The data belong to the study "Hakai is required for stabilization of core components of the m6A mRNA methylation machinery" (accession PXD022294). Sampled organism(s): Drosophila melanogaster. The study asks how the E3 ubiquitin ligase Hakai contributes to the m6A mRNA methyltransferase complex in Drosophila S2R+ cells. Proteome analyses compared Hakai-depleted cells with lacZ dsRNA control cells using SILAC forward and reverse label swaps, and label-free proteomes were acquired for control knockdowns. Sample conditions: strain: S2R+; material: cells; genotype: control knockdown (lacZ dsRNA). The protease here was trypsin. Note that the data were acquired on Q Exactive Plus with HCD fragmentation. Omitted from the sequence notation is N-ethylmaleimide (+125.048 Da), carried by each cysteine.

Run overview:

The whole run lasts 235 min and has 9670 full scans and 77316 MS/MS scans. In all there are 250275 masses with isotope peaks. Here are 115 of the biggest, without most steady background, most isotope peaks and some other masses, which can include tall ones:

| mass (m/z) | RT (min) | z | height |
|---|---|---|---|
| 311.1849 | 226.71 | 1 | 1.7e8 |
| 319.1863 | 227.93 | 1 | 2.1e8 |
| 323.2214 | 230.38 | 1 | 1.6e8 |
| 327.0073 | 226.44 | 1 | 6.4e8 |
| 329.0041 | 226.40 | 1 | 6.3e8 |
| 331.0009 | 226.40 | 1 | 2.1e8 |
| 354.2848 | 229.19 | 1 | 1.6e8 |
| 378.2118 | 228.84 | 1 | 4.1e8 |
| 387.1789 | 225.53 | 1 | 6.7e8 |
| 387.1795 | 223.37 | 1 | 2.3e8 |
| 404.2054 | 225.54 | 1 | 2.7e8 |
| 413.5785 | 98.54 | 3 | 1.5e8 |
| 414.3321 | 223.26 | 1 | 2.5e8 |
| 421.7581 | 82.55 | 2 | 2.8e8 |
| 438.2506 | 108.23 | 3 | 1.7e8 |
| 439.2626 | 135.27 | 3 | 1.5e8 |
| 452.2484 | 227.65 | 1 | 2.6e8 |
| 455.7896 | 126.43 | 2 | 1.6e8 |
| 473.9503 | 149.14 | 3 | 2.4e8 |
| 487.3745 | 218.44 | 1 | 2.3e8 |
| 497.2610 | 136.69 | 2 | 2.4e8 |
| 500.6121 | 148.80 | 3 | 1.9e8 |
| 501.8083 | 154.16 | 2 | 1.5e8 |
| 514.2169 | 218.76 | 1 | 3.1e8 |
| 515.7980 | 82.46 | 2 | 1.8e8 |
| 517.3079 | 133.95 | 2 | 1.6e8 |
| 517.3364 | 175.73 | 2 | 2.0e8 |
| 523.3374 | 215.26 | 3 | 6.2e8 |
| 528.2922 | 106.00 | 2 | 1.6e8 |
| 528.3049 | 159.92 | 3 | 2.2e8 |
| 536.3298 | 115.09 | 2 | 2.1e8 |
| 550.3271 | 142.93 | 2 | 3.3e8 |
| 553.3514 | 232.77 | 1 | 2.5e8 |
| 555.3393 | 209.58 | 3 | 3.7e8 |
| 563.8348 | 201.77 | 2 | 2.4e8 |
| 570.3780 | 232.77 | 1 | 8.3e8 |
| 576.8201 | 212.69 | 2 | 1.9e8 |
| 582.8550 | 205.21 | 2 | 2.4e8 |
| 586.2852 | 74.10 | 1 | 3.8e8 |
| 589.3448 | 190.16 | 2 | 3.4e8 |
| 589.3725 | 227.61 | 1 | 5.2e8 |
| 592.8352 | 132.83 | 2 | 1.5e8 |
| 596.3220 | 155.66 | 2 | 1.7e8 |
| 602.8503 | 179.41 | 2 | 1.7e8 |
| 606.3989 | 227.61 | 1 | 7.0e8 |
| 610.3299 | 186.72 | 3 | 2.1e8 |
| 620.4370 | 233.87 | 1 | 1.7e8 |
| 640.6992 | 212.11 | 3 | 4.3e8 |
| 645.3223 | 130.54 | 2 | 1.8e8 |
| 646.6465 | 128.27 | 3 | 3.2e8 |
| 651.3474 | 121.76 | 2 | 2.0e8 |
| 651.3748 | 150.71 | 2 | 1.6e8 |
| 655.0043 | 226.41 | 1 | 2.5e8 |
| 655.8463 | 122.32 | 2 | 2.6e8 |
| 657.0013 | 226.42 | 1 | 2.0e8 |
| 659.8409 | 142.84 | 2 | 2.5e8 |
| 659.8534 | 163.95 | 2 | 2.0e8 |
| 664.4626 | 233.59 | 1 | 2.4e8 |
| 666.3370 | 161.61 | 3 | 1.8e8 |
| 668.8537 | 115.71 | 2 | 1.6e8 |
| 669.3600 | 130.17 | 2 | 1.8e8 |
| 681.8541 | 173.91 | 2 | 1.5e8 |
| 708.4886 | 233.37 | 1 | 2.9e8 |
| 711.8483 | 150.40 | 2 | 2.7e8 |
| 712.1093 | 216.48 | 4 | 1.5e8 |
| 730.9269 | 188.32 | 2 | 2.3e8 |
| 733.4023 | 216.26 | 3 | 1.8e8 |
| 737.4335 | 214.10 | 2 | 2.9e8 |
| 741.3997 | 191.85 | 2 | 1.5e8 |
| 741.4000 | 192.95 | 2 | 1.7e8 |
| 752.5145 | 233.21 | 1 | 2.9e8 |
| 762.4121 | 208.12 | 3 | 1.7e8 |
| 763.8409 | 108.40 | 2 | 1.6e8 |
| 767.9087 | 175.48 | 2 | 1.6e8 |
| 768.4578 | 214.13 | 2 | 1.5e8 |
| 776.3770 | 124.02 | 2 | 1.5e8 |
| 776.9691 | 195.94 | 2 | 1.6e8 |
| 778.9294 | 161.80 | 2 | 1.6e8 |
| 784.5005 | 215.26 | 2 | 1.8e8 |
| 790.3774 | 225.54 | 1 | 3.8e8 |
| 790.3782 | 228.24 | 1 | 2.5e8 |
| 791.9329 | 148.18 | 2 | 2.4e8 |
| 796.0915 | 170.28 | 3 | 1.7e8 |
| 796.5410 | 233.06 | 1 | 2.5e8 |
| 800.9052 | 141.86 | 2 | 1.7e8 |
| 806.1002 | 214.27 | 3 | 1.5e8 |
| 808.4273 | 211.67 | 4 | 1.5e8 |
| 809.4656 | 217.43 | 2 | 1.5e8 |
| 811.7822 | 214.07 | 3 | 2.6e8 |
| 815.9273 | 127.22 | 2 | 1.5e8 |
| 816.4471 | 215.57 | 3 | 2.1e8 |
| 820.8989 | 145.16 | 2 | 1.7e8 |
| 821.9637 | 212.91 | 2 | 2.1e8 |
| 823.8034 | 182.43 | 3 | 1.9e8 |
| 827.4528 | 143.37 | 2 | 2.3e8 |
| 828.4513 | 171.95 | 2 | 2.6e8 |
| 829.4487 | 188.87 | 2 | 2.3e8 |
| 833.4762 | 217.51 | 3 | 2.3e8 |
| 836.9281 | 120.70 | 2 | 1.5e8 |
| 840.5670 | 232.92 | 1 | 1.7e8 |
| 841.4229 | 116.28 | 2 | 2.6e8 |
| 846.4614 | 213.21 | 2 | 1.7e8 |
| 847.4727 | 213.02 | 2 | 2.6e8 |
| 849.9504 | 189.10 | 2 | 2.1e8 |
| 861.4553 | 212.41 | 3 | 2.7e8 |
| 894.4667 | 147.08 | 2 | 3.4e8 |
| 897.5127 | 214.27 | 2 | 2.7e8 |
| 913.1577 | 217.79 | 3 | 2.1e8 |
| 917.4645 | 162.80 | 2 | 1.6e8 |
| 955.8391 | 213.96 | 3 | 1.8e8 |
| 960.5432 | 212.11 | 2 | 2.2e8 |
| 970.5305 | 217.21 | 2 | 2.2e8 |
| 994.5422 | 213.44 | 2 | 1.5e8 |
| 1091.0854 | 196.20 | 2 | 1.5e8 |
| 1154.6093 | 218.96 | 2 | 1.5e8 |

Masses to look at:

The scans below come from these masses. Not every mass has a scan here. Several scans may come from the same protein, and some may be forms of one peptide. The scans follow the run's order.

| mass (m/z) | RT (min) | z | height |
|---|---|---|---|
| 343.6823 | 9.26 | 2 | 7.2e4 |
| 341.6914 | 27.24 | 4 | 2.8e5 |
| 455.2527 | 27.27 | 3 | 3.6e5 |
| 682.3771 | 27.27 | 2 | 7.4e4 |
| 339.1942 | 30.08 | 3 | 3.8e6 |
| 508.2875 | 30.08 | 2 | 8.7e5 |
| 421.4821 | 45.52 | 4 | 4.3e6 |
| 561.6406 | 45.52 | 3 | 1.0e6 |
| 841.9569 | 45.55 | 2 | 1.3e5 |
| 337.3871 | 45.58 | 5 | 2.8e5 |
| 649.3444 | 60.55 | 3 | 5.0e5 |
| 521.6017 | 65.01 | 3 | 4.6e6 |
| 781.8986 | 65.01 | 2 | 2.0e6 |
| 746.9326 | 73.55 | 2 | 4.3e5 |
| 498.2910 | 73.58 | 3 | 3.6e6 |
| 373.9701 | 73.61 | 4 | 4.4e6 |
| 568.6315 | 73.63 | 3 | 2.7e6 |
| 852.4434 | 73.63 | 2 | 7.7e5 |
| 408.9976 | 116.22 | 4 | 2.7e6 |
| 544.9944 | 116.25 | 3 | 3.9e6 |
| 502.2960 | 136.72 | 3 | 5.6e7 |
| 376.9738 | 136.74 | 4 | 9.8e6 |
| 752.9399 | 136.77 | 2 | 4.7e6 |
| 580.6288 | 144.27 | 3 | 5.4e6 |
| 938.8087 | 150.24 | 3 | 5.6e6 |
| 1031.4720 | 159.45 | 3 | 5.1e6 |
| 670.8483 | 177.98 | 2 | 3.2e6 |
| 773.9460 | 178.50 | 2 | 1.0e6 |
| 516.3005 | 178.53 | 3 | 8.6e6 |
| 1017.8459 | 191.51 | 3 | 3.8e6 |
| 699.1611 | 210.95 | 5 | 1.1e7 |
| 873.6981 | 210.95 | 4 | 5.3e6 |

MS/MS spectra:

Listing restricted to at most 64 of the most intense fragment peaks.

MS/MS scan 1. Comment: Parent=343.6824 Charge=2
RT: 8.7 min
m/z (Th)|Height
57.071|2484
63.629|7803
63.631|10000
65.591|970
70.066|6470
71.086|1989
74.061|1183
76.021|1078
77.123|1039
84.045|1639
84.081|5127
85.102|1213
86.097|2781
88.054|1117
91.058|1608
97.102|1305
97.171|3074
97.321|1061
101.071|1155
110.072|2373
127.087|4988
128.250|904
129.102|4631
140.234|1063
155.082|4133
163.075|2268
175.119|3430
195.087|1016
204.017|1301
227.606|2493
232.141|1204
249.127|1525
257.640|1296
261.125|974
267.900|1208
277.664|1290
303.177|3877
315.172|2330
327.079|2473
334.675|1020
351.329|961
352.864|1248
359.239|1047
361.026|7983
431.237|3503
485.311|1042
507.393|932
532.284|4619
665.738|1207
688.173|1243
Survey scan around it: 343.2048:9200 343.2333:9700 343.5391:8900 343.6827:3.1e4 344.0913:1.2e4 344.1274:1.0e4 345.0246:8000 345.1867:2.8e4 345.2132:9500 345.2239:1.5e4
Peptide call: GPTQAGR
ID confidence: 95%
Source protein: Glucosidase II subunit alpha (GCS2alpha, Q7KMM4)
Fragment matches:
- y1, 175.119
- y2, 232.141
- y3, 303.177
- y4, 431.237
- y5, 532.284
- y6 2+, 315.172
- b2, 155.082
- y5-H2O 2+, 257.640
- a2, 127.087
- parent-H2O 2+, 334.675
- P immonium, 70.066
- T immonium, 74.061
- Q-NH3 immonium, 84.045
- Q immonium, 101.071

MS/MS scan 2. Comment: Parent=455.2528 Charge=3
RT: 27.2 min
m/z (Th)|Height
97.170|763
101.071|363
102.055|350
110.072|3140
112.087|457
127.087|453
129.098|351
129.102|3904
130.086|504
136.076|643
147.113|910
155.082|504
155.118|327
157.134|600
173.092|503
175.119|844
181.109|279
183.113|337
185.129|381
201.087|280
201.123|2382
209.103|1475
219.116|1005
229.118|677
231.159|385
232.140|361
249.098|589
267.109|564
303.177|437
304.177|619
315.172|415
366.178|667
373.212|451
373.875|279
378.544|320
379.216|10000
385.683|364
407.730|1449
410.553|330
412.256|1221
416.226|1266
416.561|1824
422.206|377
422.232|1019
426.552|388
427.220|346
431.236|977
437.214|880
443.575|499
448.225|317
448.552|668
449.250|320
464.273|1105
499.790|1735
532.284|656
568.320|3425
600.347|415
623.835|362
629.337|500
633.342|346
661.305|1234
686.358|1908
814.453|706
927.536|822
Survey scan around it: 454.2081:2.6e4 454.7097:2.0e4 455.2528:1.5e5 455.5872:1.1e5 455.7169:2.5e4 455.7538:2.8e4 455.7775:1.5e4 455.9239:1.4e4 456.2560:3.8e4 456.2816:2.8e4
Compared with scan 1, this peptide measures about 677.39 Da heavier. Shared peaks include scan 1's y1, y2, y3, y4, y5 and y6 2+.
Peptide call: VEHALKGPTQAGR
ID confidence: 99%
Source protein: Glucosidase II subunit alpha (GCS2alpha, Q7KMM4)
Fragment matches:
- y1, 175.119
- y2, 232.140
- y3, 303.177
- y4, 431.236
- y5, 532.284
- y6, 629.337
- y6 2+, 315.172
- y7, 686.358
- y8, 814.453
- y8 2+, 407.730
- y9, 927.536
- y9 2+, 464.273
- y10 2+, 499.790
- y11 2+, 568.320
- y11 3+, 379.216
- y12 3+, 422.232
- b2, 229.118
- b3, 366.178
- b4, 437.214
- y12-H2O 2+, 623.835
- a2, 201.123
- parent-H2O 3+, 449.250
- Q immonium, 101.071
- E immonium, 102.055
- H immonium, 110.072
- R-NH3 immonium, 112.087

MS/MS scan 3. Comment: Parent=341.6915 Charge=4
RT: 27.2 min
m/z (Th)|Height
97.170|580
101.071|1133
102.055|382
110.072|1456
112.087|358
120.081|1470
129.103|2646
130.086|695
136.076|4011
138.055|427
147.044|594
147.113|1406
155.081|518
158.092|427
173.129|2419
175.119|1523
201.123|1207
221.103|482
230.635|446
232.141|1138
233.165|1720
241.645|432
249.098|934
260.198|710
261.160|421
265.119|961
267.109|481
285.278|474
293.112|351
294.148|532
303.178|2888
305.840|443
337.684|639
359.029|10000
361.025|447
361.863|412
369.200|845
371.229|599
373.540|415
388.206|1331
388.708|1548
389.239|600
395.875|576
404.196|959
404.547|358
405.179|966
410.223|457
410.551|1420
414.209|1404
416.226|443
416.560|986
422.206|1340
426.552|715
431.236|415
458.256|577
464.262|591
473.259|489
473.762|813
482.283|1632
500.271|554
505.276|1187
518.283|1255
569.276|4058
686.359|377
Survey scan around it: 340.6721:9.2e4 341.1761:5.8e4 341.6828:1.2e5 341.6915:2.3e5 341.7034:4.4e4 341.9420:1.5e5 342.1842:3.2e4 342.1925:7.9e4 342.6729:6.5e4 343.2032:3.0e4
The same neutral mass as scan 2, in a different charge state and at about the same time. Shared peaks include that scan's y1, y2, y3, y4 and y7.
Peptide call: VEHALKGPTQAGR
ID confidence: 90%
Source protein: Glucosidase II subunit alpha (GCS2alpha, Q7KMM4)
Fragment matches:
- y1, 175.119
- y2, 232.141
- y3, 303.178
- y4, 431.236
- y7, 686.359
- y1-NH3, 158.092
- y4-NH3, 414.209
- b9-H2O 2+, 458.256
- a2, 201.123
- Q immonium, 101.071
- E immonium, 102.055
- H immonium, 110.072
- R-NH3 immonium, 112.087

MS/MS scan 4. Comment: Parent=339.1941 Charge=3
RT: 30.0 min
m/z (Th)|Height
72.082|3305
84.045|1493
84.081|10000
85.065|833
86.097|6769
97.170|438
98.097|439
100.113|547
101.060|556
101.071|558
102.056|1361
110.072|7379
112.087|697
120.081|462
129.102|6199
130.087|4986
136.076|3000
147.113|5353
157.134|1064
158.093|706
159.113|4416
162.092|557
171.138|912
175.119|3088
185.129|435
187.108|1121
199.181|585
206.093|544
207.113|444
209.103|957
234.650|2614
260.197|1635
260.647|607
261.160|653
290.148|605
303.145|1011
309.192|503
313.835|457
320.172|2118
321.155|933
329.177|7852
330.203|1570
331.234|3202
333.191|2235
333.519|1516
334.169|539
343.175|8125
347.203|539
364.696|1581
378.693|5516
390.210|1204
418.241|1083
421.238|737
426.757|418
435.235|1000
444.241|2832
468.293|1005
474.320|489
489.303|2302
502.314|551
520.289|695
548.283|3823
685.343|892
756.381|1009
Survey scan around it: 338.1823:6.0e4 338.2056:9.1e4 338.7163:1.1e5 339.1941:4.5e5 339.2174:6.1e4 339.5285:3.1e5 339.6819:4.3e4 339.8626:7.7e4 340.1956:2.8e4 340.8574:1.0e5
Peptide call: YRVEHALK
ID confidence: 99%
Source protein: Glucosidase II subunit alpha (GCS2alpha, Q7KMM4)
Fragment matches:
- y1, 147.113
- y2, 260.197
- y3, 331.234
- y4, 468.293
- y4 2+, 234.650
- y7 2+, 426.757
- b2, 320.172
- b4, 548.283
- b5, 685.343
- b5 2+, 343.175
- b6, 756.381
- b6 2+, 378.693
- b7 2+, 435.235
- y1-H2O, 129.102
- y1-NH3, 130.087
- y7-NH3 2+, 418.241
- b2-NH3, 303.145
- b5-H2O 2+, 334.169
- a4, 520.289
- parent-H2O 3+, 333.191
- parent-NH3 3+, 333.519
- int AL-CO, 157.134
- int AL, 185.129
- int HA, 209.103
- V immonium, 72.082
- E-H2O immonium, 84.045
- K-NH3 immonium, 84.081
- L/I immonium, 86.097
- E immonium, 102.056
- H immonium, 110.072
- R-NH3 immonium, 112.087
- Y immonium, 136.076

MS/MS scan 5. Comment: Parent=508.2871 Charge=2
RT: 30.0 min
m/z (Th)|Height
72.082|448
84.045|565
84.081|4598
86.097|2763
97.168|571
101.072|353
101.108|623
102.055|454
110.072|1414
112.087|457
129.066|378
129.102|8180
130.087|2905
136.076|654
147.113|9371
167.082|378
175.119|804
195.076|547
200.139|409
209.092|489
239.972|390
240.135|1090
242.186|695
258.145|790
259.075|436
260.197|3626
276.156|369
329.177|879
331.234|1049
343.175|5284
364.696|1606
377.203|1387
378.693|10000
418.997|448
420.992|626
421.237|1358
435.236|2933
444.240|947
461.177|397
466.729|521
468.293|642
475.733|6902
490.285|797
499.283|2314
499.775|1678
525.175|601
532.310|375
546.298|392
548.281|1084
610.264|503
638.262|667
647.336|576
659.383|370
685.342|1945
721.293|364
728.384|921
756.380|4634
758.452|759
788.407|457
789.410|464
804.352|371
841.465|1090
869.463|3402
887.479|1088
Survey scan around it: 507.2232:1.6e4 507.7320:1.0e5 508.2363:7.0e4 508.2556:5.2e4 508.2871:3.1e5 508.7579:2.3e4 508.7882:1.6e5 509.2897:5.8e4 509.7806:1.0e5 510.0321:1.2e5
Same neutral mass as scan 4, in a different charge state and at about the same time. The peaks in common include that scan's b5 2+, b6, b6 2+, b7 2+, y1, y2, y3 and y4.
Peptide call: YRVEHALK
ID confidence: 95%
Source protein: Glucosidase II subunit alpha (GCS2alpha, Q7KMM4)
Fragment matches:
- y1, 147.113
- y2, 260.197
- y3, 331.234
- y4, 468.293
- b4, 548.281
- b5, 685.342
- b5 2+, 343.175
- b6, 756.380
- b6 2+, 378.693
- b7, 869.463
- b7 2+, 435.236
- y1-H2O, 129.102
- y1-NH3, 130.087
- y2-H2O, 242.186
- a6, 728.384
- a7, 841.465
- parent-H2O 2+, 499.283
- parent-NH3 2+, 499.775
- V immonium, 72.082
- E-H2O immonium, 84.045
- K-NH3 immonium, 84.081
- L/I immonium, 86.097
- K immonium, 101.108
- E immonium, 102.055
- H immonium, 110.072
- R-NH3 immonium, 112.087
- Y immonium, 136.076

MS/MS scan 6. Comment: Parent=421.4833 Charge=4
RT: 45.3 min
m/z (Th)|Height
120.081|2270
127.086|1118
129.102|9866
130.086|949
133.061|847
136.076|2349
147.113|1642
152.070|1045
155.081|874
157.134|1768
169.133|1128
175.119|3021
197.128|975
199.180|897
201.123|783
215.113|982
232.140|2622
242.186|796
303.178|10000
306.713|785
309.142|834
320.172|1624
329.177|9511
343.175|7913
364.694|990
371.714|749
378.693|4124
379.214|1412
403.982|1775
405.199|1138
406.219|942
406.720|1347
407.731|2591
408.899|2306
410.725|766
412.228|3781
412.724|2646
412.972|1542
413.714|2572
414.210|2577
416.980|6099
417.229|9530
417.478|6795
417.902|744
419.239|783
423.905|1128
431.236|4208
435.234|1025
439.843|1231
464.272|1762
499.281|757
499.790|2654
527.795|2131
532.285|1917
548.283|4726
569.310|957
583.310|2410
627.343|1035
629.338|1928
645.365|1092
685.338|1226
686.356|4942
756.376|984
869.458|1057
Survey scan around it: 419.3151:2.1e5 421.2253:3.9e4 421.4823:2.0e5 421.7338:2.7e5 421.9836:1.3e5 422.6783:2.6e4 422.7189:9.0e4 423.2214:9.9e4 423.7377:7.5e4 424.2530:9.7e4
Against scan 3, the neutral mass is about 319.17 Da heavier. The peaks in common include scan 3's y1, y2, y3, y4 and y7.
Peptide call: YRVEHALKGPTQAGR
ID confidence: 99%
Source protein: Glucosidase II subunit alpha (GCS2alpha, Q7KMM4)
Fragment matches:
- y1, 175.119
- y2, 232.140
- y3, 303.178
- y4, 431.236
- y5, 532.285
- y6, 629.338
- y7, 686.356
- y8 2+, 407.731
- y9 2+, 464.272
- y10 2+, 499.790
- y11 3+, 379.214
- b2, 320.172
- b3, 419.239
- b4, 548.283
- b5, 685.338
- b5 2+, 343.175
- b6, 756.376
- b6 2+, 378.693
- b7, 869.458
- b7 2+, 435.234
- b8 2+, 499.281
- b9 2+, 527.795
- y2-NH3, 215.113
- y4-NH3, 414.210
- parent-H2O 4+, 416.980
- parent-NH3 4+, 417.229
- int GP-CO, 127.086
- int GP, 155.081
- int LK, 242.186
- Y immonium, 136.076
- parent-NH3 4+ isotope, 417.478

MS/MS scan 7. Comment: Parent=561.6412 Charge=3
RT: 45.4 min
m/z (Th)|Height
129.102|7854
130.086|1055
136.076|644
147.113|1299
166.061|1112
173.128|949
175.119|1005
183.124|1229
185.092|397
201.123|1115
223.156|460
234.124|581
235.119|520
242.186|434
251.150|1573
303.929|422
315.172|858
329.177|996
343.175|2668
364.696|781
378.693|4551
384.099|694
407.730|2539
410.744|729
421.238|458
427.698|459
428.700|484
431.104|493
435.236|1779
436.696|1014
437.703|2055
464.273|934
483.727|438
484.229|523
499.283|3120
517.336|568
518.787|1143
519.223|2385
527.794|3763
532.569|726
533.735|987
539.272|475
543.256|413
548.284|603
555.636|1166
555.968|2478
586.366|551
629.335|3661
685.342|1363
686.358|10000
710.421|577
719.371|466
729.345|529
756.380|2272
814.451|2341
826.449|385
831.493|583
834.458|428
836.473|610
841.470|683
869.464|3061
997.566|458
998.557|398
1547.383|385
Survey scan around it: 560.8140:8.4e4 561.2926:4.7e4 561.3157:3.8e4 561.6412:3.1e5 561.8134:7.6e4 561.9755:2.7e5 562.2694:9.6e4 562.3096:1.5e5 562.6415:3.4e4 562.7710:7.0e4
The same neutral mass as scan 6, in a different charge state and at about the same time. Shared peaks include scan 6's b7 2+, b8 2+, b9 2+, y1, y6, y7, y8 2+ and y9 2+.
Peptide call: YRVEHALKGPTQAGR
ID confidence: 99%
Source protein: Glucosidase II subunit alpha (GCS2alpha, Q7KMM4)
Fragment matches:
- y1, 175.119
- y6, 629.335
- y6 2+, 315.172
- y7, 686.358
- y8, 814.451
- y8 2+, 407.730
- y9 2+, 464.273
- b4, 548.284
- b5, 685.342
- b5 2+, 343.175
- b6, 756.380
- b6 2+, 378.693
- b7, 869.464
- b7 2+, 435.236
- b8, 997.566
- b8 2+, 499.283
- b9 2+, 527.794
- b9-H2O 2+, 518.787
- a7, 841.470
- parent-H2O 3+, 555.636
- parent-NH3 3+, 555.968
- int LK, 242.186
- Y immonium, 136.076

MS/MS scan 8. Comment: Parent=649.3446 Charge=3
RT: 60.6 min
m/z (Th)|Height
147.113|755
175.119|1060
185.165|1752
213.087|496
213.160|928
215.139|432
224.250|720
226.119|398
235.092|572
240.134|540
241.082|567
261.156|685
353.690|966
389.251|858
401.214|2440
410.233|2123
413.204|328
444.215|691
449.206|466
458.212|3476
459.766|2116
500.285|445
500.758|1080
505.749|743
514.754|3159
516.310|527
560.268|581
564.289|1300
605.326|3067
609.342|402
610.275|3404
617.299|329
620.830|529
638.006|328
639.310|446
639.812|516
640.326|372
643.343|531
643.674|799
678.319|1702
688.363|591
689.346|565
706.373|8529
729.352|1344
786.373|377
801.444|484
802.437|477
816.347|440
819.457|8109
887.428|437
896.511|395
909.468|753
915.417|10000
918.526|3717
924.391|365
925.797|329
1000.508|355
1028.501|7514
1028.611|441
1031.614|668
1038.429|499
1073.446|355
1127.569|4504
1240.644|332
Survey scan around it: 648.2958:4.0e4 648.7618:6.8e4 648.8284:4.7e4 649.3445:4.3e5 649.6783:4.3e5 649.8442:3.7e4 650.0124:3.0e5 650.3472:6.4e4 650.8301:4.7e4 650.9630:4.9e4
Peptide call: VQRETDGEIVITSEKNK
ID confidence: 99%
Source protein: Glucosidase II subunit alpha (GCS2alpha, Q7KMM4)
Fragment matches:
- y1, 147.113
- y2, 261.156
- y3, 389.251
- y5, 605.326
- y6, 706.373
- y6 2+, 353.690
- y7, 819.457
- y7 2+, 410.233
- y8, 918.526
- y8 2+, 459.766
- y9, 1031.614
- y9 2+, 516.310
- y11 2+, 609.342
- b6, 729.352
- b7, 786.373
- b8, 915.417
- b8 2+, 458.212
- b9, 1028.501
- b9 2+, 514.754
- b10, 1127.569
- b10 2+, 564.289
- b11, 1240.644
- b11 2+, 620.830
- y4-H2O, 500.285
- y6-H2O, 688.363
- y6-NH3, 689.346
- y7-H2O, 801.444
- y7-NH3, 802.437
- b8-H2O 2+, 449.206
- b9-H2O 2+, 505.749
- a8, 887.428
- a9, 1000.508
- parent-H2O 3+, 643.343
- parent-NH3 3+, 643.674
- int IV-CO, 185.165
- int IV, 213.160
- int IT, 215.139

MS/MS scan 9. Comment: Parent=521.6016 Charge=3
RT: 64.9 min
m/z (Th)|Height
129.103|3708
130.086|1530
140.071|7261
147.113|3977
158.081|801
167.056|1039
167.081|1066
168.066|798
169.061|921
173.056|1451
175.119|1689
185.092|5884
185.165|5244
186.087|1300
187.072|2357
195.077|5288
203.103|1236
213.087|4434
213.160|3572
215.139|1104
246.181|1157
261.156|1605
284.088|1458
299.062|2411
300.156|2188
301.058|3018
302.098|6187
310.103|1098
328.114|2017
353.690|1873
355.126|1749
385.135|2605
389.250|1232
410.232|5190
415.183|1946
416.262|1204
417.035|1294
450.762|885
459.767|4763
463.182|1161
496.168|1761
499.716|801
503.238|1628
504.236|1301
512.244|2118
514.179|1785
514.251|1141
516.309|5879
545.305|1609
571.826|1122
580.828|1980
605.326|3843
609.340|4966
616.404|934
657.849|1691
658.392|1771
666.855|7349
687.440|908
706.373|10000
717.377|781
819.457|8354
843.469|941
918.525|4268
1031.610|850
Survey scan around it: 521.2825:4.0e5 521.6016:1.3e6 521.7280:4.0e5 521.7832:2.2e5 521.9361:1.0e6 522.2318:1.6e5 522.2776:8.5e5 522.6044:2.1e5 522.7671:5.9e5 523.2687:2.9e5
Against scan 8, the neutral mass is about 383.23 Da lighter. The peaks in common include scan 8's y6 2+, y7, y7 2+, y8, y8 2+, y9, y9 2+ and y11 2+.
Peptide call: ETDGEIVITSEKNK
ID confidence: 99%
Source protein: Glucosidase II subunit alpha (GCS2alpha, Q7KMM4)
Fragment matches:
- y1, 147.113
- y2, 261.156
- y3, 389.250
- y5, 605.326
- y6, 706.373
- y6 2+, 353.690
- y7, 819.457
- y7 2+, 410.232
- y8, 918.525
- y8 2+, 459.767
- y9, 1031.610
- y9 2+, 516.309
- y10 2+, 580.828
- y11 2+, 609.340
- y12 2+, 666.855
- y13 2+, 717.377
- y1-H2O, 129.103
- y1-NH3, 130.086
- y8-H2O 2+, 450.762
- y10-H2O 2+, 571.826
- y12-H2O 2+, 657.849
- b2-H2O, 213.087
- b3-H2O, 328.114
- b4-H2O, 385.135
- b5-H2O, 514.179
- a2, 203.103
- int GE-H2O, 169.061
- int DG, 173.056
- int IV-CO, 185.165
- int GE, 187.072
- int IV, 213.160
- int IT, 215.139
- int DGE-H2O, 284.088
- int GEI, 300.156
- int DGE, 302.098
- int DGEI, 415.183

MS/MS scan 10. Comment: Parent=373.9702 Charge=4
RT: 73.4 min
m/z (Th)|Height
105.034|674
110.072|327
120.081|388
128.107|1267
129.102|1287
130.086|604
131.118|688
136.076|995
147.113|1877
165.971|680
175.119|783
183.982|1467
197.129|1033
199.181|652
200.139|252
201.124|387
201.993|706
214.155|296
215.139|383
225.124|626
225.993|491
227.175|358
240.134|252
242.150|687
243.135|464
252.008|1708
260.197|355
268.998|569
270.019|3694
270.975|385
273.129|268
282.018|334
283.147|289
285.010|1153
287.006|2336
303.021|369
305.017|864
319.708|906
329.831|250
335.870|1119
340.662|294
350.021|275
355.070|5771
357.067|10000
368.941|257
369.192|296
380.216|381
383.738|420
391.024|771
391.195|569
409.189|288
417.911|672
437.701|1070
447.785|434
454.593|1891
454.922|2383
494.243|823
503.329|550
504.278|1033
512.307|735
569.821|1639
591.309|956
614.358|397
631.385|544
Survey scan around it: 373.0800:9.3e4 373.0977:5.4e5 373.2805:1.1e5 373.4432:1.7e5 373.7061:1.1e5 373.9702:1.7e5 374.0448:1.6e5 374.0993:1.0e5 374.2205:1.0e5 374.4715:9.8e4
Peptide call: LQIDEKQPLRPR
ID confidence: 90%
Source protein: Glucosidase II subunit alpha (GCS2alpha, Q7KMM4)
Fragment matches:
- y1, 175.119
- y5 2+, 319.708
- y6 2+, 383.738
- y7 2+, 447.785
- y8 2+, 512.307
- y9 2+, 569.821
- y9 3+, 380.216
- y10 3+, 417.911
- b2, 242.150
- b2-NH3, 225.124
- a2, 214.155

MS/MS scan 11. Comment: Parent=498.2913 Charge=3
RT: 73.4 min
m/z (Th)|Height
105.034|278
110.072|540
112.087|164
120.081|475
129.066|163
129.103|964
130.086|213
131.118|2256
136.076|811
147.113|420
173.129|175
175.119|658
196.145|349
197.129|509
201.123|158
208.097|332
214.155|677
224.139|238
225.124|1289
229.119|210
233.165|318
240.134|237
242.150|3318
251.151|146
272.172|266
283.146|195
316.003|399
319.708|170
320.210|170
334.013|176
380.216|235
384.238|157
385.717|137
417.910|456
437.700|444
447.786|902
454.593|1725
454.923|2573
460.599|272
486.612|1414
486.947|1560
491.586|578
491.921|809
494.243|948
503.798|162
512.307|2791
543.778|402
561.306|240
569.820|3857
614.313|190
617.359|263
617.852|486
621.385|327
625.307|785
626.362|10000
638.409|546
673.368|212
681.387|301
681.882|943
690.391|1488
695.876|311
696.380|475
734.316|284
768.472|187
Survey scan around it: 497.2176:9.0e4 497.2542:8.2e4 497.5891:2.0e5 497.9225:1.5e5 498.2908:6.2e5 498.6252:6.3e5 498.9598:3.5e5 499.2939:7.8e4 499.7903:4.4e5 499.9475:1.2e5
Same neutral mass as scan 10, in a different charge state and at about the same time. Shared peaks include that scan's b2, y1, y5 2+, y7 2+, y8 2+, y9 2+, y9 3+ and y10 3+.
Peptide call: LQIDEKQPLRPR
ID confidence: 99%
Source protein: Glucosidase II subunit alpha (GCS2alpha, Q7KMM4)
Fragment matches:
- y1, 175.119
- y2, 272.172
- y5, 638.409
- y5 2+, 319.708
- y7 2+, 447.786
- y8 2+, 512.307
- y9 2+, 569.820
- y9 3+, 380.216
- y10 2+, 626.362
- y10 3+, 417.910
- y11 2+, 690.391
- y11 3+, 460.599
- b2, 242.150
- y5-NH3, 621.385
- y8-NH3 2+, 503.798
- y9-NH3 2+, 561.306
- y10-H2O 2+, 617.359
- y10-NH3 2+, 617.852
- y11-H2O 2+, 681.387
- y11-NH3 2+, 681.882
- b2-H2O, 224.139
- b2-NH3, 225.124
- a2, 214.155
- int ID-CO, 201.123
- int ID, 229.119
- R-NH3 immonium, 112.087

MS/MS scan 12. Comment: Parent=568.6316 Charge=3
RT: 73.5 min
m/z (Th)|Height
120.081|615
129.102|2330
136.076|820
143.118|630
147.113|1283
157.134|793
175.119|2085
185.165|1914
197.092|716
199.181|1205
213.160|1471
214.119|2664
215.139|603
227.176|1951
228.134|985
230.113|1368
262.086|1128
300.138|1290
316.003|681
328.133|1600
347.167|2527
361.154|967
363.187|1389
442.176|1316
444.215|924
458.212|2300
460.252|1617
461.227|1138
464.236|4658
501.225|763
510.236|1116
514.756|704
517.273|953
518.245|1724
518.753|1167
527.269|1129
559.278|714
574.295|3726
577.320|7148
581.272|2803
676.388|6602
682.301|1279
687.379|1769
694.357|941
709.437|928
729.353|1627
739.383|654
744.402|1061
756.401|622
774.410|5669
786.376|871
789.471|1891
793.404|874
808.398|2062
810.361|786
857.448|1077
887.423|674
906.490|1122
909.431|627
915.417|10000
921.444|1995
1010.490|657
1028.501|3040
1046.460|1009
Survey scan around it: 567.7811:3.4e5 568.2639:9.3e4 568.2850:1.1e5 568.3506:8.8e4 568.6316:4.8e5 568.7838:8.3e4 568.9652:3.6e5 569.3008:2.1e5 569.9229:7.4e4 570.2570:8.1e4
Against scan 8, this peptide measures about 242.14 Da lighter. The peaks in common include scan 8's b6, b7, b8, b8 2+, b9, b9 2+ and y1. Shifted by that mass: scan 8's y5 to 363.187 (y3 here), y6 to 464.236 (y4 here), y7 to 577.320 (y5 here), y8 to 676.388 (y6 here), y9 to 789.471 (y7 here).
Peptide call: VQRETDGEIVITSEK
ID confidence: 99%
Source protein: Glucosidase II subunit alpha (GCS2alpha, Q7KMM4)
Fragment matches:
- y1, 147.113
- y3, 363.187
- y4, 464.236
- y5, 577.320
- y6, 676.388
- y7, 789.471
- b2, 228.134
- b6, 729.353
- b7, 786.376
- b8, 915.417
- b8 2+, 458.212
- b9, 1028.501
- b9 2+, 514.756
- y1-H2O, 129.102
- b9-H2O, 1010.490
- a8, 887.423

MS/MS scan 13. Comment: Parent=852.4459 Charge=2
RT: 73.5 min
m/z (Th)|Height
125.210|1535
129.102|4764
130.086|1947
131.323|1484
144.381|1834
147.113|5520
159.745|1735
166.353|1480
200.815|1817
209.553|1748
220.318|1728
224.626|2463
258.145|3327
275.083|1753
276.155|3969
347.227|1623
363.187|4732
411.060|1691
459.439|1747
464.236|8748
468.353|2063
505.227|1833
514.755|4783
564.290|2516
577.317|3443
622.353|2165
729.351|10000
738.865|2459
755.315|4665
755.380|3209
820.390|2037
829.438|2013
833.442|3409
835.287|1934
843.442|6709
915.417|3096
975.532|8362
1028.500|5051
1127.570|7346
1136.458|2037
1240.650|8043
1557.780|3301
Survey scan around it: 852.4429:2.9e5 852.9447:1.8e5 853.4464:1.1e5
Same neutral mass as scan 12, in a different charge state and at about the same time. The peaks in common include that scan's b6, b8, b9, b9 2+, y1, y3, y4 and y5.
Peptide call: VQRETDGEIVITSEK
ID confidence: 99%
Source protein: Glucosidase II subunit alpha (GCS2alpha, Q7KMM4)
Fragment matches:
- y1, 147.113
- y2, 276.155
- y3, 363.187
- y4, 464.236
- y5, 577.317
- y9, 975.532
- b6, 729.351
- b8, 915.417
- b9, 1028.500
- b9 2+, 514.755
- b10, 1127.570
- b10 2+, 564.290
- b11, 1240.650
- b14, 1557.780
- y1-H2O, 129.102
- y1-NH3, 130.086
- y2-H2O, 258.145
- parent-H2O 2+, 843.442

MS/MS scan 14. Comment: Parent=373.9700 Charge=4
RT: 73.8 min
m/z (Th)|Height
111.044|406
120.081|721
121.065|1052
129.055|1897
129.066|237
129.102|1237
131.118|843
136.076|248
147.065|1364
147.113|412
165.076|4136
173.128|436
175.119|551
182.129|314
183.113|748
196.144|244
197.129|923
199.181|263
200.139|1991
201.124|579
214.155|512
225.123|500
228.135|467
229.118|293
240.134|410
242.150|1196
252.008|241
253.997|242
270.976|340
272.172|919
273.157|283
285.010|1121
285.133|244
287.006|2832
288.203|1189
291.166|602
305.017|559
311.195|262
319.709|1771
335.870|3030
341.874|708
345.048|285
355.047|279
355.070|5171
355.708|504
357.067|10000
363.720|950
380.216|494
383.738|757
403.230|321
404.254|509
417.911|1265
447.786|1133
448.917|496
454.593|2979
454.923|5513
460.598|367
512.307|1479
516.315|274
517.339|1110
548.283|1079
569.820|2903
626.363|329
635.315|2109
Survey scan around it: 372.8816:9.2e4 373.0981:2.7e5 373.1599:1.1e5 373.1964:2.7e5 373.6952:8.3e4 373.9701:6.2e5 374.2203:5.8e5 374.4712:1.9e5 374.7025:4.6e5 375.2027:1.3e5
Same precursor as scan 10 and at about the same time. The peaks in common include that scan's y1, y5 2+, y6 2+, y7 2+, y8 2+, y9 2+, y9 3+ and y10 3+.
Peptide call: LQIDEKQPLRPR
ID confidence: 99%
Source protein: Glucosidase II subunit alpha (GCS2alpha, Q7KMM4)
Fragment matches:
- y1, 175.119
- y2, 272.172
- y5 2+, 319.709
- y6 2+, 383.738
- y7 2+, 447.786
- y8 2+, 512.307
- y8 3+, 341.874
- y9 2+, 569.820
- y9 3+, 380.216
- y10 2+, 626.363
- y10 3+, 417.911
- y11 3+, 460.598
- b2, 242.150
- y5-NH3 2+, 311.195
- b2-NH3, 225.123
- a2, 214.155

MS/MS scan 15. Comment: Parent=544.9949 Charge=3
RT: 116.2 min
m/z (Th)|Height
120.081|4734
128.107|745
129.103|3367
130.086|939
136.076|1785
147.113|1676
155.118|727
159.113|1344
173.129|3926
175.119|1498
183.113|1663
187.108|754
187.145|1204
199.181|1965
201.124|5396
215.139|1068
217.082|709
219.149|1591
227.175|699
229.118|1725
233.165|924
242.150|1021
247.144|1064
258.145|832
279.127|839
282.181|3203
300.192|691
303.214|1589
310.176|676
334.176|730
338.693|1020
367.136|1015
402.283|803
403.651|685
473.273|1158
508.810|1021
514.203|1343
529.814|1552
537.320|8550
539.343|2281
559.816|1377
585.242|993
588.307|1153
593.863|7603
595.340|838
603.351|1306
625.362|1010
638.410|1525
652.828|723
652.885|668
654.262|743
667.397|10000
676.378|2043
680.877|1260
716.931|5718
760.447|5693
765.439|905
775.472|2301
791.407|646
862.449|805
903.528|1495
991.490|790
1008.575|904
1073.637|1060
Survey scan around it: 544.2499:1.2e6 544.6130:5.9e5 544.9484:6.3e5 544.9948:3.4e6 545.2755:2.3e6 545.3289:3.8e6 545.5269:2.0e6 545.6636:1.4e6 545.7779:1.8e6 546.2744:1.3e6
Peptide call: LSVFLGLQHVHVRK
ID confidence: 99%
Source protein: Tubulin-specific chaperone D (Tbcd, Q9VQ78)
Fragment matches:
- y1, 147.113
- y2, 303.214
- y3, 402.283
- y4, 539.343
- y5, 638.410
- y6, 775.472
- y7, 903.528
- y8 2+, 508.810
- y9, 1073.637
- y9 2+, 537.320
- y10 2+, 593.863
- y11 2+, 667.397
- y12 2+, 716.931
- y13 2+, 760.447
- b2, 201.124
- b3, 300.192
- y1-H2O, 129.103
- y1-NH3, 130.086
- b2-H2O, 183.113
- b3-H2O, 282.181
- a2, 173.129
- int SV-CO, 159.113
- int SV, 187.108
- int VF-CO, 219.149
- int LQ, 242.150
- int VF, 247.144
- int SVF, 334.176
- F immonium, 120.081

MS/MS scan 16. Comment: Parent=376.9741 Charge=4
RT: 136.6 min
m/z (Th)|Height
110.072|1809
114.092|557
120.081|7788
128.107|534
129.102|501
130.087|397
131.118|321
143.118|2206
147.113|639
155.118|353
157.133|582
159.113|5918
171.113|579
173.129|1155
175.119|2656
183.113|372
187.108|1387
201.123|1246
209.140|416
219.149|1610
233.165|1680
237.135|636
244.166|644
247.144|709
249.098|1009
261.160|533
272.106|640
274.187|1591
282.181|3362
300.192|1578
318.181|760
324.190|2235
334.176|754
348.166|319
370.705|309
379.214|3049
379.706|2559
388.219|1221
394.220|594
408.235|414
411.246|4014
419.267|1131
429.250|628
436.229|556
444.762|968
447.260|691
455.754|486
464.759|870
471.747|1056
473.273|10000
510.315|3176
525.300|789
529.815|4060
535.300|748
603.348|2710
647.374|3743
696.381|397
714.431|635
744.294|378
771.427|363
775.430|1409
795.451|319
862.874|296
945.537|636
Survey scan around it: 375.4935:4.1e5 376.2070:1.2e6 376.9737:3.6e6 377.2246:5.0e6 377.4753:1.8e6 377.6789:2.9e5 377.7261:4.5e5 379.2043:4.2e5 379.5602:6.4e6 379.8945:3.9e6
Against scan 15, this peptide measures about 128.10 Da lighter. The peaks in common include that scan's b2 and b3. Shifted by that mass: that scan's y2 to 175.119 (y1 here), y3 to 274.187 (y2 here), y4 to 411.246 (y3 here), y5 to 510.315 (y4 here), y6 to 647.374 (y5 here).
Peptide call: LSVFLGLQHVHVR
ID confidence: 99%
Source protein: Tubulin-specific chaperone D (Tbcd, Q9VQ78)
Fragment matches:
- y1, 175.119
- y2, 274.187
- y3, 411.246
- y4, 510.315
- y5, 647.374
- y5 2+, 324.190
- y6, 775.430
- y6 2+, 388.219
- y7 2+, 444.762
- y8, 945.537
- y8 2+, 473.273
- y9 2+, 529.815
- y10 2+, 603.348
- b2, 201.123
- b3, 300.192
- b4, 447.260
- y3-NH3, 394.220
- y4-NH3 2+, 247.144
- y6-NH3 2+, 379.706
- y8-NH3 2+, 464.759
- b2-H2O, 183.113
- b3-H2O, 282.181
- b4-H2O, 429.250
- a2, 173.129
- a4, 419.267
- int LG-CO, 143.118
- int SV-CO, 159.113
- int LG, 171.113
- int SV, 187.108
- int HV-CO, 209.140
- int FL-CO, 233.165
- int HV, 237.135
- int FL, 261.160
- int FLG, 318.181
- int SVF, 334.176
- int GLQH, 436.229
- H immonium, 110.072
- F immonium, 120.081

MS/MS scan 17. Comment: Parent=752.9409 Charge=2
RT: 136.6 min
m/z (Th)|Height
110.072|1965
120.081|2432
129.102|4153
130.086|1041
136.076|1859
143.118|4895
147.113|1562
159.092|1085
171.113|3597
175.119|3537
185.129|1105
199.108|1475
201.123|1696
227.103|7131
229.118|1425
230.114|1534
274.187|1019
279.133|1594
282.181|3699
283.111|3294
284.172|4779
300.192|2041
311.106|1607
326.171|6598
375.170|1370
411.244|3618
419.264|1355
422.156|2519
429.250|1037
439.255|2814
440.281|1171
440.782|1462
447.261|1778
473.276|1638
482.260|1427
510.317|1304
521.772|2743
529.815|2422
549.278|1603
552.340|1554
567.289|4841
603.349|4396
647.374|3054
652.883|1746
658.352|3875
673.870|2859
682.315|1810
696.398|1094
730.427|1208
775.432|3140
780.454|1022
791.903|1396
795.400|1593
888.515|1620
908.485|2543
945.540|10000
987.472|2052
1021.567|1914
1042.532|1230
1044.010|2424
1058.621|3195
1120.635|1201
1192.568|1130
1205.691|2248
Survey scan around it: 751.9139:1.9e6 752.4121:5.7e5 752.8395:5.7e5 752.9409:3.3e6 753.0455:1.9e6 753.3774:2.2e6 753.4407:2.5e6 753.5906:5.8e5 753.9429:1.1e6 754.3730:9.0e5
The same neutral mass as scan 16, at another charge and at about the same time. Shared peaks include that scan's y3, y4, y5, y6, y8, y8 2+, y9 2+ and y10 2+.
Peptide call: LSVFLGLQHVHVR
ID confidence: 99%
Source protein: Tubulin-specific chaperone D (Tbcd, Q9VQ78)
Fragment matches:
- y1, 175.119
- y2, 274.187
- y3, 411.244
- y4, 510.317
- y5, 647.374
- y6, 775.432
- y7, 888.515
- y8, 945.540
- y8 2+, 473.276
- y9, 1058.621
- y9 2+, 529.815
- y10, 1205.691
- y10 2+, 603.349
- y11 2+, 652.883
- y12 2+, 696.398
- b2, 201.123
- b3, 300.192
- b4, 447.261
- b3-H2O, 282.181
- b4-H2O, 429.250
- a4, 419.264
- H immonium, 110.072
- F immonium, 120.081

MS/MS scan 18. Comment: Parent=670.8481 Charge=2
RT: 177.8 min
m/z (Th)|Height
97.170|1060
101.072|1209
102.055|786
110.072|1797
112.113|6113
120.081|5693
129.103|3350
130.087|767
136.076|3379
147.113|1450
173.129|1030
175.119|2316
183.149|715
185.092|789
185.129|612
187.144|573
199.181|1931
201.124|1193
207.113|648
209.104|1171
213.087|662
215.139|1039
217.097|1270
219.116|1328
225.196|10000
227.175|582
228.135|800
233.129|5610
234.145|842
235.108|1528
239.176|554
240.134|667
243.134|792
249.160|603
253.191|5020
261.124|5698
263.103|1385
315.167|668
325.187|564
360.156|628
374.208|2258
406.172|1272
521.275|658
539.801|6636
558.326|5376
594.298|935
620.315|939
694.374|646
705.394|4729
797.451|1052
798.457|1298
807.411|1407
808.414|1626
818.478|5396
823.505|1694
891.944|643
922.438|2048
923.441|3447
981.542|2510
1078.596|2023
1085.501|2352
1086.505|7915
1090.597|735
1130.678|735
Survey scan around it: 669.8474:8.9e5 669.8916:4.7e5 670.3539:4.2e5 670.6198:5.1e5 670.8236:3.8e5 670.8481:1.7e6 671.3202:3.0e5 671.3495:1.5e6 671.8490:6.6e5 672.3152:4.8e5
Peptide call: FDPYLFPNLSK
ID confidence: 99%
Source protein: Checkpoint suppressor 1-like, isoform A (CHES-1-like, Q9W3Q5)
Fragment matches:
- y1, 147.113
- y2, 234.145
- y5, 558.326
- y6, 705.394
- y7, 818.478
- y8, 981.542
- y9, 1078.596
- y9 2+, 539.801
- b2, 263.103
- b3, 360.156
- y1-H2O, 129.103
- y1-NH3, 130.087
- a2, 235.108
- int NLS, 315.167
- int PNL, 325.187
- int PYL, 374.208
- int PYLF, 521.275
- F immonium, 120.081
- Y immonium, 136.076

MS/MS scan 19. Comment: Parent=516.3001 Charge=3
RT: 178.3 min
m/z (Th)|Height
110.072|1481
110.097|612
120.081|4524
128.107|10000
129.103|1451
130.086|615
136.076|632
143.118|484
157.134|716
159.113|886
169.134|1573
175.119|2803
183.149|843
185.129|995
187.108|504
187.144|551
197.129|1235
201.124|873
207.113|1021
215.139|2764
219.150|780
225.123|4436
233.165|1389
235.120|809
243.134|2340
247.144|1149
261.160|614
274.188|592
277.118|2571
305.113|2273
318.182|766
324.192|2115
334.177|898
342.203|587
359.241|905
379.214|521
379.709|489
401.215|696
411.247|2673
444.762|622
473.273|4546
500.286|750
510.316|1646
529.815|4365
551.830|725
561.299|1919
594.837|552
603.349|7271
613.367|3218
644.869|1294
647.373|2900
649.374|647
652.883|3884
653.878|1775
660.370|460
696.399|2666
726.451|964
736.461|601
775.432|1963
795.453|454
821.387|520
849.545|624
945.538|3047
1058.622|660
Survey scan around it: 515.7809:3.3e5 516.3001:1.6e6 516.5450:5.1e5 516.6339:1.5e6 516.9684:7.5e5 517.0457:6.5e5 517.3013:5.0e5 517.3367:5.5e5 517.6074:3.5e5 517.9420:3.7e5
Against scan 16, the neutral mass is about 42.01 Da heavier. Recurring here: that scan's y5, y5 2+, y6, y7 2+, y8, y8 2+, y9 2+ and y10 2+. Shifted by that mass: that scan's b2 to 243.134, b3 to 342.203.
Peptide call: (+42.01)-LSVFLGLQHVHVR
ID confidence: 85%
Source protein: Tubulin-specific chaperone D (Tbcd, Q9VQ78)
Fragment matches:
- y1, 175.119
- y2, 274.188
- y3, 411.247
- y4, 510.316
- y5, 647.373
- y5 2+, 324.192
- y6, 775.432
- y7 2+, 444.762
- y8, 945.538
- y8 2+, 473.273
- y9, 1058.622
- y9 2+, 529.815
- y10 2+, 603.349
- y11 2+, 652.883
- y12 2+, 696.399
- b2, 243.134
- b3, 342.203
- y6-NH3 2+, 379.709
- y10-NH3 2+, 594.837
- b2-H2O, 225.123
- a1, 128.107
- a2, 215.139
- int SV-CO, 159.113
- int SV, 187.108
- int VF-CO, 219.150
- int FL-CO, 233.165
- int VF, 247.144
- int FL, 261.160
- int FLG, 318.182
- int SVF, 334.177
- H immonium, 110.072
- F immonium, 120.081

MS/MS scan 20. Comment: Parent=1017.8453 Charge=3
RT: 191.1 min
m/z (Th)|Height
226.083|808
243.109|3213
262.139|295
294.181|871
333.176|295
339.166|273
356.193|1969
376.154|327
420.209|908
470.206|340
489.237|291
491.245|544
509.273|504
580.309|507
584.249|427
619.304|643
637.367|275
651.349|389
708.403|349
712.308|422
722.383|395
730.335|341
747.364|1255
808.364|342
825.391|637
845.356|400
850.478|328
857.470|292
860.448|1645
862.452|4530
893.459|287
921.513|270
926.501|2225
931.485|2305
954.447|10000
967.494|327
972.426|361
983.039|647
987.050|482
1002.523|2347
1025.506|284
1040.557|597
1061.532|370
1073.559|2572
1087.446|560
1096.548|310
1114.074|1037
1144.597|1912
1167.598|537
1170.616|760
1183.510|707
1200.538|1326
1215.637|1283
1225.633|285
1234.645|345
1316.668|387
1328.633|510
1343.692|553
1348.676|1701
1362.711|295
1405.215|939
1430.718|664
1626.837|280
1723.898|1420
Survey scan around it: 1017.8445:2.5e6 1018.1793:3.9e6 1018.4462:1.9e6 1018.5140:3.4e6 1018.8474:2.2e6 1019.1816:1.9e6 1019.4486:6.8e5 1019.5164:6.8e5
Peptide call: NQLCQLM(+15.99)DIKPPVSGAAAAAALQQASADK
ID confidence: 99%
Source protein: Tubulin-specific chaperone D (Tbcd, Q9VQ78)
Fragment matches:
- y2, 262.139
- y3, 333.176
- y4, 420.209
- y5, 491.245
- y6, 619.304
- y7, 747.364
- y8, 860.448
- y9, 931.485
- y10, 1002.523
- y11, 1073.559
- y12, 1144.597
- y13, 1215.637
- y15, 1343.692
- y16, 1430.718
- y18, 1626.837
- y19, 1723.898
- y19 2+, 862.452
- y20 2+, 926.501
- y21 2+, 983.039
- y22 2+, 1040.557
- y23 2+, 1114.074
- y24 2+, 1170.616
- y25 2+, 1234.645
- y26 2+, 1348.676
- y27 2+, 1405.215
- b2, 243.109
- b3, 356.193
- b4, 584.249
- b5, 712.308
- b6, 825.391
- b7, 972.426
- b8, 1087.446
- b9, 1200.538
- b10, 1328.633
- b19 2+, 1025.506
- b21 2+, 1096.548
- b25 2+, 1316.668
- y7-NH3, 730.335
- y25-H2O 2+, 1225.633
- b2-NH3, 226.083
- b3-NH3, 339.166
- b6-NH3, 808.364
- b9-NH3, 1183.510
- int PPV, 294.181
- int LM(+15.99)D, 376.154
- int QLC, 470.206
- int LM(+15.99)DI, 489.237
- int PPVSGA, 509.273

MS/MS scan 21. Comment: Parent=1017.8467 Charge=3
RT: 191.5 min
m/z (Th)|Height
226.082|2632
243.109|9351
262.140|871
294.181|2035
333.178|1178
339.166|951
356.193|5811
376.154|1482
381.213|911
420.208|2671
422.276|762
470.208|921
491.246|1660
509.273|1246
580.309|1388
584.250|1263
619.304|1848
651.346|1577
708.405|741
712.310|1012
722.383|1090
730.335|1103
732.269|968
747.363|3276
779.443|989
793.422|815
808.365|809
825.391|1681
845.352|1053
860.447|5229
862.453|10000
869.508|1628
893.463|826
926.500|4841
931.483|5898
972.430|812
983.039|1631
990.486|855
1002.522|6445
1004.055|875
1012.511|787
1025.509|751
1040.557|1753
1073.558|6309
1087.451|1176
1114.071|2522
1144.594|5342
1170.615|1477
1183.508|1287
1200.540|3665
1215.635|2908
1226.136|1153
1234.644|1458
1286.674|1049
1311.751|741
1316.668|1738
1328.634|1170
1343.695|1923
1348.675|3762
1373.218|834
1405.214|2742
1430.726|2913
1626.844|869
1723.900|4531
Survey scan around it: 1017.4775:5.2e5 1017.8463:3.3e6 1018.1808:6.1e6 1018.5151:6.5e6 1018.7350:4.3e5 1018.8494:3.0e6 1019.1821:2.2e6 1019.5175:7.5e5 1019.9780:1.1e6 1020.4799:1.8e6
The same precursor as scan 20 and at about the same time. Recurring here: that scan's y20 2+, y21 2+, y22 2+, y23 2+, y24 2+, y25 2+, y26 2+ and y27 2+.
Peptide call: NQLCQLM(+15.99)DIKPPVSGAAAAAALQQASADK
ID confidence: 99%
Source protein: Tubulin-specific chaperone D (Tbcd, Q9VQ78)
Fragment matches:
- y2, 262.140
- y3, 333.178
- y4, 420.208
- y5, 491.246
- y6, 619.304
- y7, 747.363
- y8, 860.447
- y9, 931.483
- y10, 1002.522
- y11, 1073.558
- y12, 1144.594
- y13, 1215.635
- y14, 1286.674
- y15, 1343.695
- y16, 1430.726
- y18, 1626.844
- y19, 1723.900
- y19 2+, 862.453
- y20 2+, 926.500
- y21 2+, 983.039
- y22 2+, 1040.557
- y23 2+, 1114.071
- y24 2+, 1170.615
- y25 2+, 1234.644
- y26 2+, 1348.675
- y27 2+, 1405.214
- b2, 243.109
- b3, 356.193
- b4, 584.250
- b5, 712.310
- b6, 825.391
- b7, 972.430
- b8, 1087.451
- b9, 1200.540
- b10, 1328.634
- b19 2+, 1025.509
- b25 2+, 1316.668
- y7-NH3, 730.335
- y25-NH3 2+, 1226.136
- y27-CH4SO 2+, 1373.218
- b2-NH3, 226.082
- b3-NH3, 339.166
- b6-NH3, 808.365
- b9-NH3, 1183.508
- int PPV, 294.181
- int LM(+15.99)D, 376.154
- int PPVS, 381.213
- int KPPV, 422.276
- int QLC, 470.208
- int PPVSGA, 509.273

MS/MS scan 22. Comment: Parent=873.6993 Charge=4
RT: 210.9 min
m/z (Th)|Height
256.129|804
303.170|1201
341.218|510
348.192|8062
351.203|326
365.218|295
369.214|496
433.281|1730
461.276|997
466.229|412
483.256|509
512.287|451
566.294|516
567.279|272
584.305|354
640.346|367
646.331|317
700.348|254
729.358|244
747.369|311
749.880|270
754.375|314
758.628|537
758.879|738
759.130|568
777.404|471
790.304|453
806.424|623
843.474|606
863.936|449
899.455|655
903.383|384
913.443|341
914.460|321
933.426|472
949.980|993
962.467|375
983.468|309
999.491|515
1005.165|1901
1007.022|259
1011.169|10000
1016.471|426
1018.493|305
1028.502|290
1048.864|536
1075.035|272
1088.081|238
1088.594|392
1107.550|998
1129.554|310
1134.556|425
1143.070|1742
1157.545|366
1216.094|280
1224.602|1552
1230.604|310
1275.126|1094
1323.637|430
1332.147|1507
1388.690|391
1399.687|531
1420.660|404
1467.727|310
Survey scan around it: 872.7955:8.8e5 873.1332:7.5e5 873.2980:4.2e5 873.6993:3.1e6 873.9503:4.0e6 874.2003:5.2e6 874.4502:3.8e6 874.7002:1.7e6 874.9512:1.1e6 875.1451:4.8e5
Peptide call: YALIPGTLNTYADSLTADLVNKENHHQFAFK
ID confidence: 99%
Source protein: Glucosidase II subunit alpha (GCS2alpha, Q7KMM4)
Fragment matches:
- y3, 365.218
- y4, 512.287
- y5, 640.346
- y6, 777.404
- y7, 914.460
- y8, 1028.502
- y9, 1157.545
- y11, 1399.687
- y11 2+, 700.348
- y12 2+, 749.880
- y13 2+, 806.424
- y14 2+, 863.936
- y15 2+, 899.455
- y16 2+, 949.980
- y19 2+, 1107.550
- y20 2+, 1143.070
- y21 2+, 1224.602
- y22 2+, 1275.126
- y23 2+, 1332.147
- y24 2+, 1388.690
- y26 2+, 1467.727
- y27 3+, 1011.169
- y28 3+, 1048.864
- b3, 348.192
- b4, 461.276
- y20-NH3 2+, 1134.556
- y21-NH3 2+, 1216.094
- y23-NH3 2+, 1323.637
- a4, 433.281
- int PGT, 256.129
- int IPGT, 369.214
- int PGTLN, 483.256
- int PGTLNT, 584.305

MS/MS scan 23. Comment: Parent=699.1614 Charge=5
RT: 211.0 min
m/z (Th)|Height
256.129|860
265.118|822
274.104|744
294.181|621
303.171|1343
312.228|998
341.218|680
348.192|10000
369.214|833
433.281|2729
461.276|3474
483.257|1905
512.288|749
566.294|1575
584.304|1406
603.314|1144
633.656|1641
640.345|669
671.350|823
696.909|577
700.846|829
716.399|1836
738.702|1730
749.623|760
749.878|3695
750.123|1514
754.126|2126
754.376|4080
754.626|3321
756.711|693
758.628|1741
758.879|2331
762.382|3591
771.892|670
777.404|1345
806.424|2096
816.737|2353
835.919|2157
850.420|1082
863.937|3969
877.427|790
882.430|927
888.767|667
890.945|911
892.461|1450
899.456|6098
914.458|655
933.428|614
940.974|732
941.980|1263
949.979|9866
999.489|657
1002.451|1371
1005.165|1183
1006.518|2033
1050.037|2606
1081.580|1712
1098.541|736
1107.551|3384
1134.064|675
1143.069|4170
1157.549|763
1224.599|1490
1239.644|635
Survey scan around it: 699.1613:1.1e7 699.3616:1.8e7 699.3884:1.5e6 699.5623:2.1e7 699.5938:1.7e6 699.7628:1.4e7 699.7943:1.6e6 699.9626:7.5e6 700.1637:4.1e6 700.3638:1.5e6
The same neutral mass as scan 22, at another charge and at about the same time. The peaks in common include scan 22's y12 2+, y13 2+, y14 2+, y15 2+, y16 2+, y19 2+, y20 2+ and y21 2+.
Peptide call: YALIPGTLNTYADSLTADLVNKENHHQFAFK
ID confidence: 90%
Source protein: Glucosidase II subunit alpha (GCS2alpha, Q7KMM4)
Fragment matches:
- y2, 294.181
- y4, 512.288
- y5, 640.345
- y6, 777.404
- y7, 914.458
- y9, 1157.549
- y12 2+, 749.878
- y13 2+, 806.424
- y14 2+, 863.937
- y15 2+, 899.456
- y16 2+, 949.979
- y16 3+, 633.656
- y17 2+, 1006.518
- y17 3+, 671.350
- y18 2+, 1050.037
- y19 2+, 1107.551
- y19 3+, 738.702
- y20 2+, 1143.069
- y20 3+, 762.382
- y21 2+, 1224.599
- y21 3+, 816.737
- y22 3+, 850.420
- b3, 348.192
- b4, 461.276
- b7, 716.399
- y15-NH3 2+, 890.945
- y16-H2O 2+, 940.974
- y19-H2O 2+, 1098.541
- y20-H2O 2+, 1134.064
- a4, 433.281
- int PGT, 256.129
- int TY, 265.118
- int ADS, 274.104
- int IPGT, 369.214
- int PGTLN, 483.257
- int PGTLNT, 584.304

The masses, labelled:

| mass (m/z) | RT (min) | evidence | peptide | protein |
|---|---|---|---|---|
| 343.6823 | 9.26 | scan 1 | GPTQAGR | GCS2alpha |
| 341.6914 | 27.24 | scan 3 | VEHALKGPTQAGR | GCS2alpha |
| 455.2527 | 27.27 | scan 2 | VEHALKGPTQAGR | GCS2alpha |
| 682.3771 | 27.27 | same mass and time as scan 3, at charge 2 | VEHALKGPTQAGR | GCS2alpha |
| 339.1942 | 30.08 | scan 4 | YRVEHALK | GCS2alpha |
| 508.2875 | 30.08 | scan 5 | YRVEHALK | GCS2alpha |
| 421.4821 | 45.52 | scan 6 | YRVEHALKGPTQAGR | GCS2alpha |
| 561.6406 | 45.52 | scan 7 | YRVEHALKGPTQAGR | GCS2alpha |
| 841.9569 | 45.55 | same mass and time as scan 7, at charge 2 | YRVEHALKGPTQAGR | GCS2alpha |
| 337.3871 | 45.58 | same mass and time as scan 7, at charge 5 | YRVEHALKGPTQAGR | GCS2alpha |
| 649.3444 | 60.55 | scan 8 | VQRETDGEIVITSEKNK | GCS2alpha |
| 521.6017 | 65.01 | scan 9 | ETDGEIVITSEKNK | GCS2alpha |
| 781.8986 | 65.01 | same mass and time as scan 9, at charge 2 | ETDGEIVITSEKNK | GCS2alpha |
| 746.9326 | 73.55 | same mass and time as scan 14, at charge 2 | LQIDEKQPLRPR | GCS2alpha |
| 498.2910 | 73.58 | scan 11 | LQIDEKQPLRPR | GCS2alpha |
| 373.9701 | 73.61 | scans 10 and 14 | LQIDEKQPLRPR | GCS2alpha |
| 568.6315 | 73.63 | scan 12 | VQRETDGEIVITSEK | GCS2alpha |
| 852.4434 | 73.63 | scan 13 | VQRETDGEIVITSEK | GCS2alpha |
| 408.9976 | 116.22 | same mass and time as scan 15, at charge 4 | LSVFLGLQHVHVRK | Tbcd |
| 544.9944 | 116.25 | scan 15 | LSVFLGLQHVHVRK | Tbcd |
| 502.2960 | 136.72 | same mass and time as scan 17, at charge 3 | LSVFLGLQHVHVR | Tbcd |
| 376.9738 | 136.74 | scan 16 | LSVFLGLQHVHVR | Tbcd |
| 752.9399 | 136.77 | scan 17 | LSVFLGLQHVHVR | Tbcd |
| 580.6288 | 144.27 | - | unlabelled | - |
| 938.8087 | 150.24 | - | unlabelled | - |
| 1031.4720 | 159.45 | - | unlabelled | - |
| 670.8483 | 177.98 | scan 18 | FDPYLFPNLSK | CHES-1-like |
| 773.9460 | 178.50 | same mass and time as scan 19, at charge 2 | (+42.01)-LSVFLGLQHVHVR | Tbcd |
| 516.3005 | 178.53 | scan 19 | (+42.01)-LSVFLGLQHVHVR | Tbcd |
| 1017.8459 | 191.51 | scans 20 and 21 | NQLCQLM(+15.99)DIKPPVSGAAAAAALQQASADK | Tbcd |
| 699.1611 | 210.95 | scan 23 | YALIPGTLNTYADSLTADLVNKENHHQFAFK | GCS2alpha |
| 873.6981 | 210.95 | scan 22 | YALIPGTLNTYADSLTADLVNKENHHQFAFK | GCS2alpha |

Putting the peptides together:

- Scans 1, 2, 3, 4, 5, 6, 7, 8, 9, 10, 11, 12, 13, 14, 22 and 23: 9 peptides of Glucosidase II subunit alpha (GCS2alpha, Q7KMM4). These scans cover residues 48-78, 89-115 and 118-134 of its 924 residues.
- Scans 15, 16, 17, 19, 20 and 21: 3 peptides of Tubulin-specific chaperone D (Tbcd, Q9VQ78). These scans cover residues 1100-1113 and 1161-1189 of its 1189 residues.